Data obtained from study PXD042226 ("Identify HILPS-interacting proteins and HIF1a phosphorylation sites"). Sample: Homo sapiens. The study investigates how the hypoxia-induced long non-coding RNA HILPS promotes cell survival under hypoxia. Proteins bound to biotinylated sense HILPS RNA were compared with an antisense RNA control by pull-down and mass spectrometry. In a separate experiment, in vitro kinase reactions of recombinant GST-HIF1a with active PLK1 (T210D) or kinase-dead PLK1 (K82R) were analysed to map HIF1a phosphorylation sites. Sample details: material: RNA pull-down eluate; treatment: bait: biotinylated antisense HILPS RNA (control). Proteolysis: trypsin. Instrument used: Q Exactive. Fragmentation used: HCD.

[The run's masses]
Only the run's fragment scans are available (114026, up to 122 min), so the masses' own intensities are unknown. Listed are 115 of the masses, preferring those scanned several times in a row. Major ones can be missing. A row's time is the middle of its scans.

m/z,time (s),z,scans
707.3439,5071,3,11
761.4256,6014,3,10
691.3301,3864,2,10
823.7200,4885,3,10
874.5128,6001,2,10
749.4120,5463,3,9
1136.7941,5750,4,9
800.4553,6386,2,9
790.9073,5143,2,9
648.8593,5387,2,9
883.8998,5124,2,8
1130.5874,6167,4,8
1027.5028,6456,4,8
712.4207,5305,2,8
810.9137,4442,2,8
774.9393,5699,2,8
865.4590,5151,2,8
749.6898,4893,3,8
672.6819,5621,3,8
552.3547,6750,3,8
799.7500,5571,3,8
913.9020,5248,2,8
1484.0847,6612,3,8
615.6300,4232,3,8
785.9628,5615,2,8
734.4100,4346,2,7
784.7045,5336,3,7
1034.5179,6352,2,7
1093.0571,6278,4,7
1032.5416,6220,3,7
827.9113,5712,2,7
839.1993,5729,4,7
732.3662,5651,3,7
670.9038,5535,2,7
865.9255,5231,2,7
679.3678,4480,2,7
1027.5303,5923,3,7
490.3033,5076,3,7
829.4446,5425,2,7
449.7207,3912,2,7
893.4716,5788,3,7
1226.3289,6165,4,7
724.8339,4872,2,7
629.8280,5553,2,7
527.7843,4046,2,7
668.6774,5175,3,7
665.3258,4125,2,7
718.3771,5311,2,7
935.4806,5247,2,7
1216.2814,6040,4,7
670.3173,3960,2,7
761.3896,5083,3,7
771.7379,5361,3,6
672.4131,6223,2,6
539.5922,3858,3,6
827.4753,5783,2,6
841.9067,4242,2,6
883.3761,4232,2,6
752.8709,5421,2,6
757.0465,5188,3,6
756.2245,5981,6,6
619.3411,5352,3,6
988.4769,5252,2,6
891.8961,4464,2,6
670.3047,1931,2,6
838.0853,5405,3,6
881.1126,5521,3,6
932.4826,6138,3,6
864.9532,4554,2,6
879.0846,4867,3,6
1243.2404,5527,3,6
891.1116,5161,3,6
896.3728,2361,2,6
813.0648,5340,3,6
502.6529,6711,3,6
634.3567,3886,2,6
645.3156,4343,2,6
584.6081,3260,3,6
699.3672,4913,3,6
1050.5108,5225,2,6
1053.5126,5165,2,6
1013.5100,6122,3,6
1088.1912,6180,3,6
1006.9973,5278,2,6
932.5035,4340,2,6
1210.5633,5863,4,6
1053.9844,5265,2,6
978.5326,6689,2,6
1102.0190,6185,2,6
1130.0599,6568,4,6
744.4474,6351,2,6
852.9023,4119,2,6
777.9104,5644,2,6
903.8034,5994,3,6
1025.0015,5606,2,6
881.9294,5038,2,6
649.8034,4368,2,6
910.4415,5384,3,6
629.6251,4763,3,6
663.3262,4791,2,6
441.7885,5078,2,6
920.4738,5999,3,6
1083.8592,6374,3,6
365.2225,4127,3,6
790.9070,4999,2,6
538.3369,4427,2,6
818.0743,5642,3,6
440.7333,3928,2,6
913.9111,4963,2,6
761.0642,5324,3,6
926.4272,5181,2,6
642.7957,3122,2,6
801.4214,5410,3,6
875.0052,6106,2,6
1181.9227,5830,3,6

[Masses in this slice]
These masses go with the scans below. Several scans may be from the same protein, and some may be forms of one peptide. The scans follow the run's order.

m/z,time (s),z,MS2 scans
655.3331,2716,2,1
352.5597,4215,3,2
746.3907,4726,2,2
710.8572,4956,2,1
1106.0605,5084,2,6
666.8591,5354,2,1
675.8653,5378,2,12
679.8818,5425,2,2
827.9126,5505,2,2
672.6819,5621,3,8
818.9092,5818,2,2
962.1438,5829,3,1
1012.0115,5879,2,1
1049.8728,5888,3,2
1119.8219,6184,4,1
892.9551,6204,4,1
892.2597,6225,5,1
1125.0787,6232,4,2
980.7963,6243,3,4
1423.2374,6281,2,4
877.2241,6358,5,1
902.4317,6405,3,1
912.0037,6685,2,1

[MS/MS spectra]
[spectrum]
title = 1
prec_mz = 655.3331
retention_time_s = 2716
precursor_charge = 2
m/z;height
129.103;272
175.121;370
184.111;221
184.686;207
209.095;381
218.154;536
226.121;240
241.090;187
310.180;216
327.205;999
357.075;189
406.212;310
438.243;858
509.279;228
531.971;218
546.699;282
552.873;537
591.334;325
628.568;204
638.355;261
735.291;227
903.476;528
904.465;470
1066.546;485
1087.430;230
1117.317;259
Potential peptides: no confident match

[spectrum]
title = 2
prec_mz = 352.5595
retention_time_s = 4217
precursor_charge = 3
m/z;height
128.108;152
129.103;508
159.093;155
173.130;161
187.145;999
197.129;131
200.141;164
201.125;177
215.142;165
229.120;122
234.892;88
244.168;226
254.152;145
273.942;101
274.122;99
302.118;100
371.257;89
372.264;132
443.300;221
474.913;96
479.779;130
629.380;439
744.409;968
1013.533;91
Potential peptides:
1. KATKSPAKPK (prob. 99%)
Peak annotations:
129.10	y1-H2O+
244.17	y2+
443.30	y4+
215.14	b4++
200.14	b2+
372.26	y3+

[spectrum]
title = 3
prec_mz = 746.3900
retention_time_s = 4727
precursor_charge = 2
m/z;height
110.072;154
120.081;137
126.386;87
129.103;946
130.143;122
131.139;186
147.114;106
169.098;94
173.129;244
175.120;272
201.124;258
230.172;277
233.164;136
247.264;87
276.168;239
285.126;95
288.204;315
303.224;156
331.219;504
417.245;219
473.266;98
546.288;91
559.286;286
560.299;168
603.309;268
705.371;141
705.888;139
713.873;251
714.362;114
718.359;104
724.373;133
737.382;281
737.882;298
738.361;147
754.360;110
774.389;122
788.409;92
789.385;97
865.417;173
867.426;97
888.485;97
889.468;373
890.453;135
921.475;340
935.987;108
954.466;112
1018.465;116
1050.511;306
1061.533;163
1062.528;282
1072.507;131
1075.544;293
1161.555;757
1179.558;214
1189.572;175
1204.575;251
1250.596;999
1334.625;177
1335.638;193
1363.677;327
Potential peptides:
1. KIAEEFEVELER (prob. 98%)
Peak annotations:
1250.60	y10+
1161.56	y9-H2O+
921.48	y7+
1363.68	y11+
1050.51	y8+
737.88	p-NH3++
1075.54	b9+
737.38	p-H2O++
175.12	y1+
417.25	y3+
1179.56	y9+
120.08	Imm-F
774.39	y6+
546.29	y4+

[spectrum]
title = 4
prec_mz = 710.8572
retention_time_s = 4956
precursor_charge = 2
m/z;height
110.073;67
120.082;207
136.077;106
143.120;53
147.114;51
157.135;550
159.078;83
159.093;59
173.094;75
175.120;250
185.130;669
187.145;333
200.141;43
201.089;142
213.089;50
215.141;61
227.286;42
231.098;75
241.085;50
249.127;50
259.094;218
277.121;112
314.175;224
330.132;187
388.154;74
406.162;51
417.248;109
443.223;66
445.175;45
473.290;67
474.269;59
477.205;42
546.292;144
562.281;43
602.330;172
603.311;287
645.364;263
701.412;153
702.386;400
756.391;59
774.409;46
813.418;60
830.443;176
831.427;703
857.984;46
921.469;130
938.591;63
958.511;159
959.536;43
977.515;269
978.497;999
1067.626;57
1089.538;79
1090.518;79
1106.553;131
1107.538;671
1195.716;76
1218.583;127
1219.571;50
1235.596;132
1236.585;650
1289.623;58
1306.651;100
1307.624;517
Potential peptides:
1. IAEEFE[Carbamidomethyl]VELER (prob. 30%)
2. IAEEFEVE[Carbamidomethyl]LER (prob. 25%)
3. IAEEFEVELE[Carbamidomethyl]R (prob. 20%)
The peaks do not settle the modification site.
Peak annotations (best match):
978.50	y7+
831.43	y6+
1107.54	y8+
185.13	b2+
1236.59	y9+
157.14	a2+
1307.62	y10+
645.36	y5+
175.12	y1+
314.18	b3+
259.09	int EE
120.08	Imm-F
330.13	int AEE
546.29	y4+
201.09	int AE
1218.58	y9-H2O+
277.12	int EF
417.25	y3+
1090.52	y8-NH3+
1089.54	y8-H2O+
173.09	int AE-CO
231.10	int EE-CO
388.15	int EEF-H2O
813.42	y6-H2O+
406.16	int EEF
249.13	int EF-CO
241.09	int EE-H2O

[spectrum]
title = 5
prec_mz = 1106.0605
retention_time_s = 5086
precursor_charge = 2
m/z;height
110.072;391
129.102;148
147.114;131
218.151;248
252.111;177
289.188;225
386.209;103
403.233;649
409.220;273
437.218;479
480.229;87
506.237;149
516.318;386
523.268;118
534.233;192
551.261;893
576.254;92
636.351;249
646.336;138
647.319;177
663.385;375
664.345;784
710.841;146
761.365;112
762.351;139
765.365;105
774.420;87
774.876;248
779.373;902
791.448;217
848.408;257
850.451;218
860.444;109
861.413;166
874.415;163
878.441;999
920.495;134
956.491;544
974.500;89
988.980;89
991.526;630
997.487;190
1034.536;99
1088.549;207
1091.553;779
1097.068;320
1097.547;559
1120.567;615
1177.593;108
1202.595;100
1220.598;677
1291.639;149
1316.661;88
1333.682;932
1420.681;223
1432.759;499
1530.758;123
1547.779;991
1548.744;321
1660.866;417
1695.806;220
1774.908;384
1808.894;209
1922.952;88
Potential peptides:
1. LGEHNIDVLEGNEQFINAAK (prob. 99%)
Peak annotations:
878.44	b8+
1547.78	y14+
1333.68	y12+
779.37	b7+
551.26	b5+
664.35	b6+
1091.55	y10+
1220.60	y11+
403.23	y4+
991.53	b9+
1120.57	b10+
1097.55	p-NH3++
956.49	y17++
1432.76	y13+
437.22	b4+
1660.87	y15+
110.07	Imm-H
516.32	y5+
1774.91	y16+
663.39	y6+
1548.74	b14+
1097.07	p-H2O++
409.22	a4+
848.41	b15++
636.35	a6+
774.88	b14++
218.15	y2+
289.19	y3+
1420.68	b13+
1695.81	b15+
850.45	a8+
791.45	y7+
1808.89	b16+
534.23	b5-NH3+
997.49	b18++
647.32	b6-NH3+
252.11	int HN
861.41	b8-NH3+
1291.64	b12+
129.10	y1-H2O+
710.84	b13++
762.35	b7-NH3+
646.34	b6-H2O+
920.50	y8+
147.11	y1+
1530.76	y14-NH3+
523.27	a5+
761.37	b7-H2O+
1177.59	b11+
386.21	y4-NH3+
1202.60	y11-H2O+
1034.54	y9+
988.98	b18-NH3++
974.50	b9-NH3+
1316.66	y12-NH3+
1922.95	b17+
774.42	y7-NH3+

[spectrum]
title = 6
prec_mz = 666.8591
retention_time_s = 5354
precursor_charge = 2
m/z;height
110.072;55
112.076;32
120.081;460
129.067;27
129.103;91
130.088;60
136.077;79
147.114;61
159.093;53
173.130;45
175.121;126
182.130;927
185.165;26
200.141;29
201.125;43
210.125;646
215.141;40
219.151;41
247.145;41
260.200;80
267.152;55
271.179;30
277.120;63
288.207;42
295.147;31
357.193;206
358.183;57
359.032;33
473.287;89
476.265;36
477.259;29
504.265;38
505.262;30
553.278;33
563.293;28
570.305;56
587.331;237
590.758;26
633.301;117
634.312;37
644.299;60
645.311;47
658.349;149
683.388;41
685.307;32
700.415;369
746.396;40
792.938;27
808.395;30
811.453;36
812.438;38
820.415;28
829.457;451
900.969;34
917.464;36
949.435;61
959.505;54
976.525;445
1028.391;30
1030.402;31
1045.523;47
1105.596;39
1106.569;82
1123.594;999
Potential peptides: unknown

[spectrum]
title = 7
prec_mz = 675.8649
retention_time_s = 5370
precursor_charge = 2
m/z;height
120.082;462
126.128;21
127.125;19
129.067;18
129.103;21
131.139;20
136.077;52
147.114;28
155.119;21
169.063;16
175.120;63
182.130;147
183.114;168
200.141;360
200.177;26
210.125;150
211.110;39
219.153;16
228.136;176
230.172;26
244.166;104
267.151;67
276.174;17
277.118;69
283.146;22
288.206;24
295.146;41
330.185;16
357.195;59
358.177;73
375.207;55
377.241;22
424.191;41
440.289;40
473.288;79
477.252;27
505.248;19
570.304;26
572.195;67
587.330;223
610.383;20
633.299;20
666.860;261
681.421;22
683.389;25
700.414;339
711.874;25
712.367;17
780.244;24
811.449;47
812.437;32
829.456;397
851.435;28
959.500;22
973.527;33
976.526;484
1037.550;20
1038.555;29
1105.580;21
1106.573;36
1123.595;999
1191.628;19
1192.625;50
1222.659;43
Potential peptides:
1. QVFFELNGQLR (prob. 99%)
Peak annotations:
1123.60	y9+
976.53	y8+
120.08	Imm-F
829.46	y7+
200.14	a2+
700.41	y6+
666.86	p-H2O++
587.33	y5+
228.14	b2+
210.13	b2-H2O+
473.29	y4+
358.18	b3-NH3+
277.12	int FE
267.15	int FF-CO
175.12	y1+
357.20	b3-H2O+
375.21	b3+
811.45	y7-H2O+
1222.66	y10+
424.19	int FFE
295.15	int FF
211.11	b2-NH3+
1106.57	y9-NH3+
812.44	y7-NH3+
570.30	y5-NH3+
683.39	y6-NH3+
288.21	y2+
959.50	y8-NH3+
1105.58	y9-H2O+
633.30	b5-H2O+
505.25	b4-NH3+

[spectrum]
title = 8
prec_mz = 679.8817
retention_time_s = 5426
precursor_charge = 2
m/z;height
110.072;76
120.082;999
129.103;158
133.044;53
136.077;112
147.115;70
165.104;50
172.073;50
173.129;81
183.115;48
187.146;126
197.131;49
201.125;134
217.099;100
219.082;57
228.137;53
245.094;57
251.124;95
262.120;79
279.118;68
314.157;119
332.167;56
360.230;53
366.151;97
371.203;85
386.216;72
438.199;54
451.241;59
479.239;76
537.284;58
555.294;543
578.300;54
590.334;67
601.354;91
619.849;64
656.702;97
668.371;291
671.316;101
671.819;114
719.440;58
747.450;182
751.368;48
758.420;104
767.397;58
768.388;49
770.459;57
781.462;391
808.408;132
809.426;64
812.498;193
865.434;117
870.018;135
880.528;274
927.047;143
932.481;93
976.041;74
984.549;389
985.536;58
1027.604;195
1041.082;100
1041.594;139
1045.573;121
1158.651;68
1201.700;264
Potential peptides:
1. LSMFVLLPSHSK (prob. 99%)
Peak annotations:
120.08	Imm-F
555.29	y5+
781.46	y7+
668.37	y6+
880.53	y8+
1027.60	y9+
129.10	y1-H2O+
201.13	b2+
314.16	b3-H2O+
366.15	int SMF
251.12	int MF-CO
371.20	y3+
173.13	a2+
479.24	b4+
110.07	Imm-H
147.12	y1+
279.12	int MF
1158.65	y10+
451.24	a4+
537.28	y5-H2O+
219.08	int SM
332.17	b3+
578.30	b5+
360.23	int FVL
183.12	b2-H2O+

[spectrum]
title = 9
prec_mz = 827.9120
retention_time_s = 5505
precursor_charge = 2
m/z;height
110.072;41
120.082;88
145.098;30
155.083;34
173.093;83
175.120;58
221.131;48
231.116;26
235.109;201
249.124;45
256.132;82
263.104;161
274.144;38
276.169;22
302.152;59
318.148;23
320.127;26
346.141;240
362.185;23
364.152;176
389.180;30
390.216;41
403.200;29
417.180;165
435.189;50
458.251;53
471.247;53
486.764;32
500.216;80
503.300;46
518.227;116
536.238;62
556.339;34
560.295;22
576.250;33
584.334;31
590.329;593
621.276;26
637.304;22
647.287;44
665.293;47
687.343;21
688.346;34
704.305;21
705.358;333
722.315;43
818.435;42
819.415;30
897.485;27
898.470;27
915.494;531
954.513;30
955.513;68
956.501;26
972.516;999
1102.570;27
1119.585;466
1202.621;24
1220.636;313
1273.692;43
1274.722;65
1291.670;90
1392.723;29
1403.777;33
Potential peptides:
1. DFTATFGPLDSLNTR (prob. 99%)
Peak annotations:
972.52	y9+
590.33	y5+
915.49	y8+
1119.59	y10+
705.36	y6+
1220.64	y11+
346.14	b3-H2O+
235.11	a2+
364.15	b3+
417.18	b4-H2O+
263.10	b2+
518.23	b5-H2O+
1291.67	y12+
120.08	Imm-F
173.09	int TA
256.13	int TAT-H2O
536.24	b5+
302.15	int FGP
175.12	y1+
458.25	y8++
435.19	b4+
221.13	int FT-CO
665.29	b6-H2O+
503.30	y4+
249.12	int FT
722.32	b7-H2O+
818.44	y7+
390.22	y3+
274.14	int TAT
688.35	y13-NH3++
155.08	int GP
486.76	y9++
954.51	y9-H2O+
145.10	int TA-CO
403.20	int TFGP
1392.72	y13+
1102.57	y10-NH3+
898.47	y8-NH3+
897.49	y8-H2O+
231.12	int FT-H2O
1202.62	y11-H2O+
560.30	y10++
276.17	y2+
687.34	y6-H2O+

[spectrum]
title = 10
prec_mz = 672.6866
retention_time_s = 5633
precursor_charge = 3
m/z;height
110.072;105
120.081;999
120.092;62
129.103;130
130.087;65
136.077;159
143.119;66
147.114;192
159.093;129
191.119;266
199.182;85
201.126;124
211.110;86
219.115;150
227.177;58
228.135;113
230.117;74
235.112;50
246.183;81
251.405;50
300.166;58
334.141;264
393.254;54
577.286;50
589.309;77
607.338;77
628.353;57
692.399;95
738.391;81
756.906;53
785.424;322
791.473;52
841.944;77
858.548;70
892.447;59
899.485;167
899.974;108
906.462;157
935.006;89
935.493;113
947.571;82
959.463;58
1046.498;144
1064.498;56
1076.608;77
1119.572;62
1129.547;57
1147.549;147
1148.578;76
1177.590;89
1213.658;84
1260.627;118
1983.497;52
Potential peptides:
1. FADIGNTVKKQ[Deamidated]YEGGIFK (prob. 45%)
2. FADIGN[Deamidated]TVKKQYEGGIFK (prob. 35%)
The peaks do not settle the modification site.
Peak annotations (best match):
120.08	Imm-F
785.42	y14++
191.12	a2+
334.14	b3+
147.11	y1+
899.49	y16++
136.08	Imm-Y
219.12	b2+
129.10	y1-H2O+
201.13	int TV
228.14	int GGI
935.49	b17++
935.01	y17++
841.94	y15++
130.09	y1-NH3+
756.91	y13++

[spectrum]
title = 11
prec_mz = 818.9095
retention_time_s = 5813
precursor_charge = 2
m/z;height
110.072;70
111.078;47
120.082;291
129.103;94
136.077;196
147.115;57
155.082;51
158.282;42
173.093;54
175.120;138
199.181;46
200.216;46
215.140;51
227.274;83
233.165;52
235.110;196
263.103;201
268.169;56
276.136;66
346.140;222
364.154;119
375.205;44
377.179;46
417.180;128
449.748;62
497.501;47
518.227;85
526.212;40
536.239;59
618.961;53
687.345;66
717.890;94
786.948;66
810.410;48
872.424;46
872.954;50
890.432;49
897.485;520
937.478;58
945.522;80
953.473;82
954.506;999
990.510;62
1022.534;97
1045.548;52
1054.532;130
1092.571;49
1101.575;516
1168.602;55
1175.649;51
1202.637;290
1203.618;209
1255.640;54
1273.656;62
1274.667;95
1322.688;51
Against scan 9, this peptide measures about 18.01 Da lighter. The peaks in common include scan 9's b2+, b3+, b5+ and y1+. Moved by the same mass: scan 9's y6+ to 687.35, y8+ to 897.49, y9+ to 954.51, y10+ to 1101.58, y11+ to 1202.64.
Potential peptides:
1. DFTATFGPLD[Dehydrated]SLNTR (prob. 50%)
2. DFTATFGPLDSLNT[Dehydrated]R (prob. 20%)
3. DFTATFGPLDS[Dehydrated]LNTR (prob. 15%)
The peaks do not settle the modification site.
Peak annotations (best match):
954.51	y9+
897.49	y8+
1101.58	y10+
120.08	Imm-F
1202.64	y11+
346.14	b3-H2O+
263.10	b2+
235.11	a2+
175.12	y1+
417.18	b4-H2O+
364.15	b3+
1274.67	y12+ M+1
518.23	b5-H2O+
687.35	y6+
1273.66	y12+
536.24	b5+
937.48	y9-NH3+
268.17	int GPL
1255.64	y12-H2O+
173.09	int TA
155.08	int GP

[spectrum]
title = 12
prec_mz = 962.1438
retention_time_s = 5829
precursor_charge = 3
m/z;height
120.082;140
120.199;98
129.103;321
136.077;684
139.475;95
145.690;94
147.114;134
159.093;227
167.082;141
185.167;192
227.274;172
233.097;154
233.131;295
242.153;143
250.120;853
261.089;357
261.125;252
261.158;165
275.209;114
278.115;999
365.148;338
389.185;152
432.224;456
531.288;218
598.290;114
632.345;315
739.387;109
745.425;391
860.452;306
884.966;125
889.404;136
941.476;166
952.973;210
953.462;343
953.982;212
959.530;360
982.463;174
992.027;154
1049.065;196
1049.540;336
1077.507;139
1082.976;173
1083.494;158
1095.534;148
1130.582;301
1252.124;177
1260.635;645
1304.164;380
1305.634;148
Potential peptides:
1. NYSPYYNTIDD[Dehydrated]LKDQIVDLTVGNNK (prob. 30%)
2. NYSPYYNTIDDLKD[Dehydrated]QIVDLTVGNNK (prob. 30%)
3. NYSPYYNTID[Dehydrated]DLKDQIVDLTVGNNK (prob. 30%)
The peaks do not settle the modification site.
Peak annotations (best match):
278.12	b2+
250.12	a2+
136.08	Imm-Y
1260.64	y22++
432.22	y4+
745.43	y7+
1304.16	y23++
959.53	y9+
261.09	b2-NH3+
365.15	b3+
129.10	y1-H2O+
632.35	y6+
860.45	y8+
1130.58	y20++
233.13	int PY-CO
261.13	int PY
531.29	y5+
1049.07	y19++
1252.12	y22-NH3++
261.16	y2+
992.03	y18++
242.15	int QI
147.11	y1+
884.97	y16++

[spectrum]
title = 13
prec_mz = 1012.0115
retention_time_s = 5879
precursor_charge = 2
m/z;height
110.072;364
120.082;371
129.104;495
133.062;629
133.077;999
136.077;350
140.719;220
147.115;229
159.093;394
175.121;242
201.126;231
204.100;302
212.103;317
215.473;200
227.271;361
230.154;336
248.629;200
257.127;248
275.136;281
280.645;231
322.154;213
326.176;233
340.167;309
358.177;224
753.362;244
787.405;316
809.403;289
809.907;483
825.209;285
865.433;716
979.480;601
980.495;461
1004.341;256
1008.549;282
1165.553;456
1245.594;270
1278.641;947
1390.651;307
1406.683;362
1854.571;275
Potential peptides:
1. TKVC[Carbamidomethyl]NYVNWIQQTIAAN (prob. 99%)
Peak annotations:
1278.64	b10+
865.43	b7+
133.06	y1+
979.48	b8+
809.91	b13-NH3++
1165.55	b9+
159.09	Imm-W
1406.68	b11+
136.08	Imm-Y
230.15	b2+
340.17	int QQT-H2O
204.10	y2+
809.40	b13-H2O++
275.14	y3+
257.13	y3-H2O+
358.18	int QQT

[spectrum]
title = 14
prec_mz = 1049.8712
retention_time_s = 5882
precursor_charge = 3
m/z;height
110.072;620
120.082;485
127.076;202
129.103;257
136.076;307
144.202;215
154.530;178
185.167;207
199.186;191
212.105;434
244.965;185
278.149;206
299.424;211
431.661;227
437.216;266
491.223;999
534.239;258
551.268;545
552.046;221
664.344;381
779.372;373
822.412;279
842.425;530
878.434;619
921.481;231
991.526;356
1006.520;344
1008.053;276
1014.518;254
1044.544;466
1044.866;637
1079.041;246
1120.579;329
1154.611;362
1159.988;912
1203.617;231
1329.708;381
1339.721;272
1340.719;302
Relative to scan 5, this peptide measures about 936.49 Da heavier. The peaks in common include scan 5's b4+, b5+, b6+, b7+, b8+, b9+ and b10+. Moved by the same mass: that scan's y2+ to 1154.61 (y10+ here), y4+ to 1339.72 (y12+ here).
Potential peptides:
1. LGEHNIDVLEGNEQFINAAKIITHPNFN (prob. 90%)
Peak annotations:
491.22	y4+
110.07	Imm-H
878.43	b8+
551.27	b5+
842.43	y7+
120.08	Imm-F
212.11	int PN
664.34	b6+
779.37	b7+
1154.61	y10+
991.53	b9+
1120.58	b10+
1340.72	y12+ M+1
1339.72	y12+
437.22	b4+
534.24	b5-NH3+
1014.52	y18++
1079.04	y19++

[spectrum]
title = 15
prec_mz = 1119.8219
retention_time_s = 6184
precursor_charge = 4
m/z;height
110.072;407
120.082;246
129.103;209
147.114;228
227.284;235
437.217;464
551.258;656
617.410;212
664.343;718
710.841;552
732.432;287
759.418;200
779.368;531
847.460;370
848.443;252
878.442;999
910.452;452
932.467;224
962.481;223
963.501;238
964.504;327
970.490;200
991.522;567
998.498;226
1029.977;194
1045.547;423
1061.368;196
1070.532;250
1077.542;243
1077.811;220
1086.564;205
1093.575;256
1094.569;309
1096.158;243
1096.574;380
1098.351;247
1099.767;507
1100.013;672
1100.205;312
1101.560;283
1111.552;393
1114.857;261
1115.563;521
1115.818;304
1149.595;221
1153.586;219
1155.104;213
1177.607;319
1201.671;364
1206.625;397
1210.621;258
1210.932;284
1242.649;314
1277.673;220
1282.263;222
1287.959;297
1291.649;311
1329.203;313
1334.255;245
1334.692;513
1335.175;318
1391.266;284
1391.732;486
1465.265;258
Relative to scan 14, the neutral mass is about 1328.67 Da heavier. Shared peaks include that scan's b4+, b5+, b6+, b7+, b8+ and b9+.
Potential peptides:
1. LGEHNIDVLEGNEQFINAAKIITHPNFNGNTLDN[Deamidated]DIMLIK (prob. 85%)
Peak annotations:
878.44	b8+
664.34	b6+
551.26	b5+
991.52	b9+
710.84	b13++
779.37	b7+
1115.56	p-NH3++++
1334.69	y24++
437.22	b4+
910.45	y16++
110.07	Imm-H
1206.63	y21++
847.46	y7+
1177.61	b11+
1329.20	b24++
1291.65	b12+
1115.82	p-NH3++++ M+1
732.43	y6+
1210.62	b33+++
120.08	Imm-F
1077.54	y19-NH3++
147.11	y1+
962.48	y8+
1149.60	a11+
1277.67	y23++
1153.59	b21++
617.41	y5+
129.10	y1-H2O+

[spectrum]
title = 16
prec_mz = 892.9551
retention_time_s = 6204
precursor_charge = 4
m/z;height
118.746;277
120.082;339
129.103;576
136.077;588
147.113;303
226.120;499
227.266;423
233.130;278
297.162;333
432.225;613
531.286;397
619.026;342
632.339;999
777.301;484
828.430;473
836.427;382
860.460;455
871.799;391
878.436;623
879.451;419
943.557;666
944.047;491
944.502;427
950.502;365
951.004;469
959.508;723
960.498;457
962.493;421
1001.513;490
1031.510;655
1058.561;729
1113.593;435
Potential peptides:
1. GPAAIQKN[Deamidated]YSPYYNTIDDLKDQIVDLTVGNNK (prob. 40%)
2. GPAAIQ[Deamidated]KNYSPYYNTIDDLKDQIVDLTVGNNK (prob. 35%)
3. GPAAIQKNYSPYYNTIDDLKDQ[Deamidated]IVDLTVGNNK (prob. 10%)
The peaks do not settle the modification site.
Peak annotations (best match):
632.34	y6+
959.51	y9+
1031.51	b10+
432.23	y4+
136.08	Imm-Y
129.10	y1-H2O+
226.12	b3+
951.00	y17++ M+1
860.46	y8+
944.50	b9+
531.29	y5+
950.50	y17++
147.11	y1+

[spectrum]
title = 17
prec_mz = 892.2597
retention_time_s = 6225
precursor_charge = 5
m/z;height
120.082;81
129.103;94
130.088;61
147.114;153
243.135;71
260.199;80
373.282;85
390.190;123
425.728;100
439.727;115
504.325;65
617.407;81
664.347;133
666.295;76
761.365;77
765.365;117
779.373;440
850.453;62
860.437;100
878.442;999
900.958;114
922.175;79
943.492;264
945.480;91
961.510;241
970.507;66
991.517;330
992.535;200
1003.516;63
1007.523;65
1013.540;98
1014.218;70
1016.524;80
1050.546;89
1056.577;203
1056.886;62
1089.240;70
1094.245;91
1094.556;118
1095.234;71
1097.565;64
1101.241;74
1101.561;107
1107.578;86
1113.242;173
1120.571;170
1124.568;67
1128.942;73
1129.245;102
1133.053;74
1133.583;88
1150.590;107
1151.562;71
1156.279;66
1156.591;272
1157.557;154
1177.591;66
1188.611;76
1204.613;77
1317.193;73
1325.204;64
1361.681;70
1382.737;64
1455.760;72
Potential peptides: no confident match

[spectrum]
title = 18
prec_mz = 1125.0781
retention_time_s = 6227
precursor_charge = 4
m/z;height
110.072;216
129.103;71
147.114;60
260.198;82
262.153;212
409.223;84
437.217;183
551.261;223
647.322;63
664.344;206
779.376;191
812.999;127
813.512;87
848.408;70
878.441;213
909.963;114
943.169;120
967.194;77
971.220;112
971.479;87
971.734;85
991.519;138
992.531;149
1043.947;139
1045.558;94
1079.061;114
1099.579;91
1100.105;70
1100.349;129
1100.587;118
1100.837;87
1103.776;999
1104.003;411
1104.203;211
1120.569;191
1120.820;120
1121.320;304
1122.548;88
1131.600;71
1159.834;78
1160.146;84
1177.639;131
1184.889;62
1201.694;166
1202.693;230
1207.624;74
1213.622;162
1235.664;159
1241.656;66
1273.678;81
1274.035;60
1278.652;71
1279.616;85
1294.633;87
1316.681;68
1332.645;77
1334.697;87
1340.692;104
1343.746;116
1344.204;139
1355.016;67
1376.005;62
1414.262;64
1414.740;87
Potential peptides: not identified

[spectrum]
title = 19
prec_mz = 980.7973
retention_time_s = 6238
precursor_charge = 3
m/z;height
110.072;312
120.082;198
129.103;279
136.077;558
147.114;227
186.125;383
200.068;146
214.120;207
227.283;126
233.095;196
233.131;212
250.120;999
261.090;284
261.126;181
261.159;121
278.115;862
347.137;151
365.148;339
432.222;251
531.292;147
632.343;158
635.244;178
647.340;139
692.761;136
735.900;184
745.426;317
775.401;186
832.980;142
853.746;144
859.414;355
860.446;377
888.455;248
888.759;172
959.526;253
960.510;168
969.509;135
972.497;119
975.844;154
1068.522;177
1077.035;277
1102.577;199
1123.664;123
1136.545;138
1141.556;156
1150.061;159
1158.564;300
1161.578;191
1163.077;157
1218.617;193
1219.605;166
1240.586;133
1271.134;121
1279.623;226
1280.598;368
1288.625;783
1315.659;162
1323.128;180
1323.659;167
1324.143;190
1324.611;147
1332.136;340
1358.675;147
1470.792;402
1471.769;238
Potential peptides:
1. NYSPYYNTIDDLKDQIVDLTVGNNK with a potassium ion in place of a proton (+37.956 Da) (unlocalised) (prob. 90%)
Peak annotations:
250.12	a2+
278.12	b2+
1288.63	y22++
136.08	Imm-Y
860.45	y8+
859.41	y22+++
1332.14	y23++
365.15	b3+
745.43	y7+
1158.56	y20++
261.09	b2-NH3+
129.10	y1-H2O+
1077.04	y19++
959.53	y9+
432.22	y4+
147.11	y1+
1279.62	y22-H2O++
233.13	int PY-CO
261.13	int PY
1323.13	y23-H2O++
1068.52	y19-NH3++
1150.06	y20-NH3++
632.34	y6+
347.14	b3-H2O+
531.29	y5+
261.16	y2+

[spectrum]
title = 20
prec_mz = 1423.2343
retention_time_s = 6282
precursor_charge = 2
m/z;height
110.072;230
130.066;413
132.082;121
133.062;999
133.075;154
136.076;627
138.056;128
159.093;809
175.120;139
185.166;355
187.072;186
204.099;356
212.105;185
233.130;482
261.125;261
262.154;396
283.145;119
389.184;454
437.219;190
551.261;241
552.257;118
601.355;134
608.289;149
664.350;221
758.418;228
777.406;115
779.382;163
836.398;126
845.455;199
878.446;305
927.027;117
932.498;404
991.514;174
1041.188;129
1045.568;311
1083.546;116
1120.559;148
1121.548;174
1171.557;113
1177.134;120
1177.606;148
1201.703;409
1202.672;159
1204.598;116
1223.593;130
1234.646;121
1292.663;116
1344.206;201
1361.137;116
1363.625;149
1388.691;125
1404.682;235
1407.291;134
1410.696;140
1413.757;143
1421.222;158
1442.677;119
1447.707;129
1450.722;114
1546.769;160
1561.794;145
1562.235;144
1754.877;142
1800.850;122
Potential peptides:
1. PNFNGNTLDNDIMLIKLSSPATLNSR (prob. 85%)
Peak annotations:
932.50	y9+
262.15	y2+
1045.57	y10+
758.42	y7+
845.46	y8+
212.11	b2+
175.12	y1+
1292.66	b24++

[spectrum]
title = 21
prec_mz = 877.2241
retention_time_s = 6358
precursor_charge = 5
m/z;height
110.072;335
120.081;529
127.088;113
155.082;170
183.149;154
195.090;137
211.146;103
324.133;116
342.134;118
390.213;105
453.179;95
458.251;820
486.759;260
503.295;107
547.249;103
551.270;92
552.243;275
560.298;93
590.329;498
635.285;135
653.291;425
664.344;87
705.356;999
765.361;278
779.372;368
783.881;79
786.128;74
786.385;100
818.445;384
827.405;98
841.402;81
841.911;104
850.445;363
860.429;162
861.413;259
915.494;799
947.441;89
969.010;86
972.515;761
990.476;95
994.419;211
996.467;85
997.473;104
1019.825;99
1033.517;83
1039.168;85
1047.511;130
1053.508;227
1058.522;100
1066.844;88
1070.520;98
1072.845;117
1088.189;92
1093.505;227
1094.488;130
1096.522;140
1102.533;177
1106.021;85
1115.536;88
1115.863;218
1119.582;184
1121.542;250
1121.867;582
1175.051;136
Potential peptides: unassigned

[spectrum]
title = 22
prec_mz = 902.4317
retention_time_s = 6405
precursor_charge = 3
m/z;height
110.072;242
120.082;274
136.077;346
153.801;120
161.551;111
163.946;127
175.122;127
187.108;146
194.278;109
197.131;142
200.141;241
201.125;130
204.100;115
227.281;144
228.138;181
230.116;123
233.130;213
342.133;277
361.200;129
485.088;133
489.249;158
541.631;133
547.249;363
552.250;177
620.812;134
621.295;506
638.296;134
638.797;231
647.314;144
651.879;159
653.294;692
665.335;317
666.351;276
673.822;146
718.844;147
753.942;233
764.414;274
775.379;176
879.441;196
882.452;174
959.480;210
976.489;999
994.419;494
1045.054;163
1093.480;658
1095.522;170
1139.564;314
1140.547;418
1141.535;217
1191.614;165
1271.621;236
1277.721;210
Potential peptides: none found

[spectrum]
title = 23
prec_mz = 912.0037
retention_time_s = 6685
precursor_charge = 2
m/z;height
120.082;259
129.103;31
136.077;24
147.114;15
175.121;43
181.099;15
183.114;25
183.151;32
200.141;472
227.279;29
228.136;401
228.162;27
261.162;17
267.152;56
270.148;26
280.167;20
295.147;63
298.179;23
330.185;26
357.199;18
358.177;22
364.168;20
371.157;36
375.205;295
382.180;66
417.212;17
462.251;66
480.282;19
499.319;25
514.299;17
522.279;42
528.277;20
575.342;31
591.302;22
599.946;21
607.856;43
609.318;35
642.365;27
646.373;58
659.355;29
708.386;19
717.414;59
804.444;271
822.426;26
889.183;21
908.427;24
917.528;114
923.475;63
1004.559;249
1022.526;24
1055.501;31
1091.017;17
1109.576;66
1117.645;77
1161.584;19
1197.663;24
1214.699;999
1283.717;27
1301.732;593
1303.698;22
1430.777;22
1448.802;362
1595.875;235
Potential peptides:
1. NIFFSPLSLSAALGMVR (prob. 99%)
Peak annotations:
1214.70	y12+
1301.73	y13+
200.14	a2+
228.14	b2+
1448.80	y14+
375.21	b3+
804.44	y8+
120.08	Imm-F
1004.56	y10+
1595.88	y15+
917.53	y9+
1117.65	y11+
462.25	y4+
382.18	int FFS
295.15	int FF
717.41	y7+
646.37	y6+
267.15	int FF-CO
607.86	y12++
175.12	y1+
522.28	b4+
575.34	y5+
642.37	y13-H2O++
1283.72	y13-H2O+
1197.66	y12-NH3+
298.18	int SPL
358.18	b3-NH3+
1430.78	y14-H2O+
591.30	b5-H2O+
364.17	int FFS-H2O
280.17	int SPL-H2O
357.20	b3-H2O+
261.16	int IF

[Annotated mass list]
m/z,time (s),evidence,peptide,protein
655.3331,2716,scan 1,unknown,-
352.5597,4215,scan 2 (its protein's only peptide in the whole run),KATKSPAKPK,H1-5 (rests on one peptide)
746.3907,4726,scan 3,KIAEEFEVELER,PC
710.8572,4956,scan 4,IAEEFE[Carbamidomethyl]VELER (only a guess),"PC, if the peptide is right"
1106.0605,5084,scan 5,LGEHNIDVLEGNEQFINAAK,"Trypsin (P00761) of Sus scrofa, a contaminant"
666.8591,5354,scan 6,unknown,-
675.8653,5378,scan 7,QVFFELNGQLR,PC
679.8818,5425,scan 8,LSMFVLLPSHSK,SERPINB12
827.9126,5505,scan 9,DFTATFGPLDSLNTR,PC
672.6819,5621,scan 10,FADIGNTVKKQ[Deamidated]YEGGIFK (only a guess),"UMPS, if the peptide is right"
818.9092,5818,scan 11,DFTATFGPLD[Dehydrated]SLNTR (site uncertain),PC
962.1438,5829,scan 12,NYSPYYNTIDD[Dehydrated]LKDQIVDLTVGNNK (site uncertain),"KRT9 (or a close relative), a contaminant"
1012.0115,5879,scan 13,TKVC[Carbamidomethyl]NYVNWIQQTIAAN,"Trypsin (P00761) of Sus scrofa, a contaminant"
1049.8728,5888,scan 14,LGEHNIDVLEGNEQFINAAKIITHPNFN,"Trypsin (P00761) of Sus scrofa, a contaminant"
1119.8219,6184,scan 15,LGEHNIDVLEGNEQFINAAKIITHPNFNGNTLDN[Deamidated]DIMLIK,"Trypsin (P00761) of Sus scrofa, a contaminant"
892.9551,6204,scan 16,GPAAIQKN[Deamidated]YSPYYNTIDDLKDQIVDLTVGNNK (only a guess),"KRT9 (or a close relative), a contaminant, if the peptide is right"
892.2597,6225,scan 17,unknown,-
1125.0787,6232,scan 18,unknown,-
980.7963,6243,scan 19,NYSPYYNTIDDLKDQIVDLTVGNNK + a potassium ion in place of a proton (+37.956 Da) (site open),"KRT9 (or a close relative), a contaminant"
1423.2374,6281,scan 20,PNFNGNTLDNDIMLIKLSSPATLNSR,"Trypsin (P00761) of Sus scrofa, a contaminant"
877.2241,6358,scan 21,unknown,-
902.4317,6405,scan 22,unknown,-
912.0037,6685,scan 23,NIFFSPLSLSAALGMVR,SERPINB12

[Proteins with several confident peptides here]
- Scans 3, 7, 9 and 11: 3 peptides of Pyruvate carboxylase, mitochondrial (PC, P11498). These scans cover residues 1022-1036, 1043-1054 and 1075-1085 of its 1178 residues. Scan 4 may belong here too.
- Scans 5, 13, 14, 15 and 20: 5 peptides of Trypsin (P00761, Sus scrofa), a common contaminant. These scans cover residues 58-107 and 215-231 of its 231 residues.
- Scans 8 and 23: 2 peptides of Serpin B12 (SERPINB12, Q96P63). These scans cover residues 27-43 and 252-263 of its 405 residues.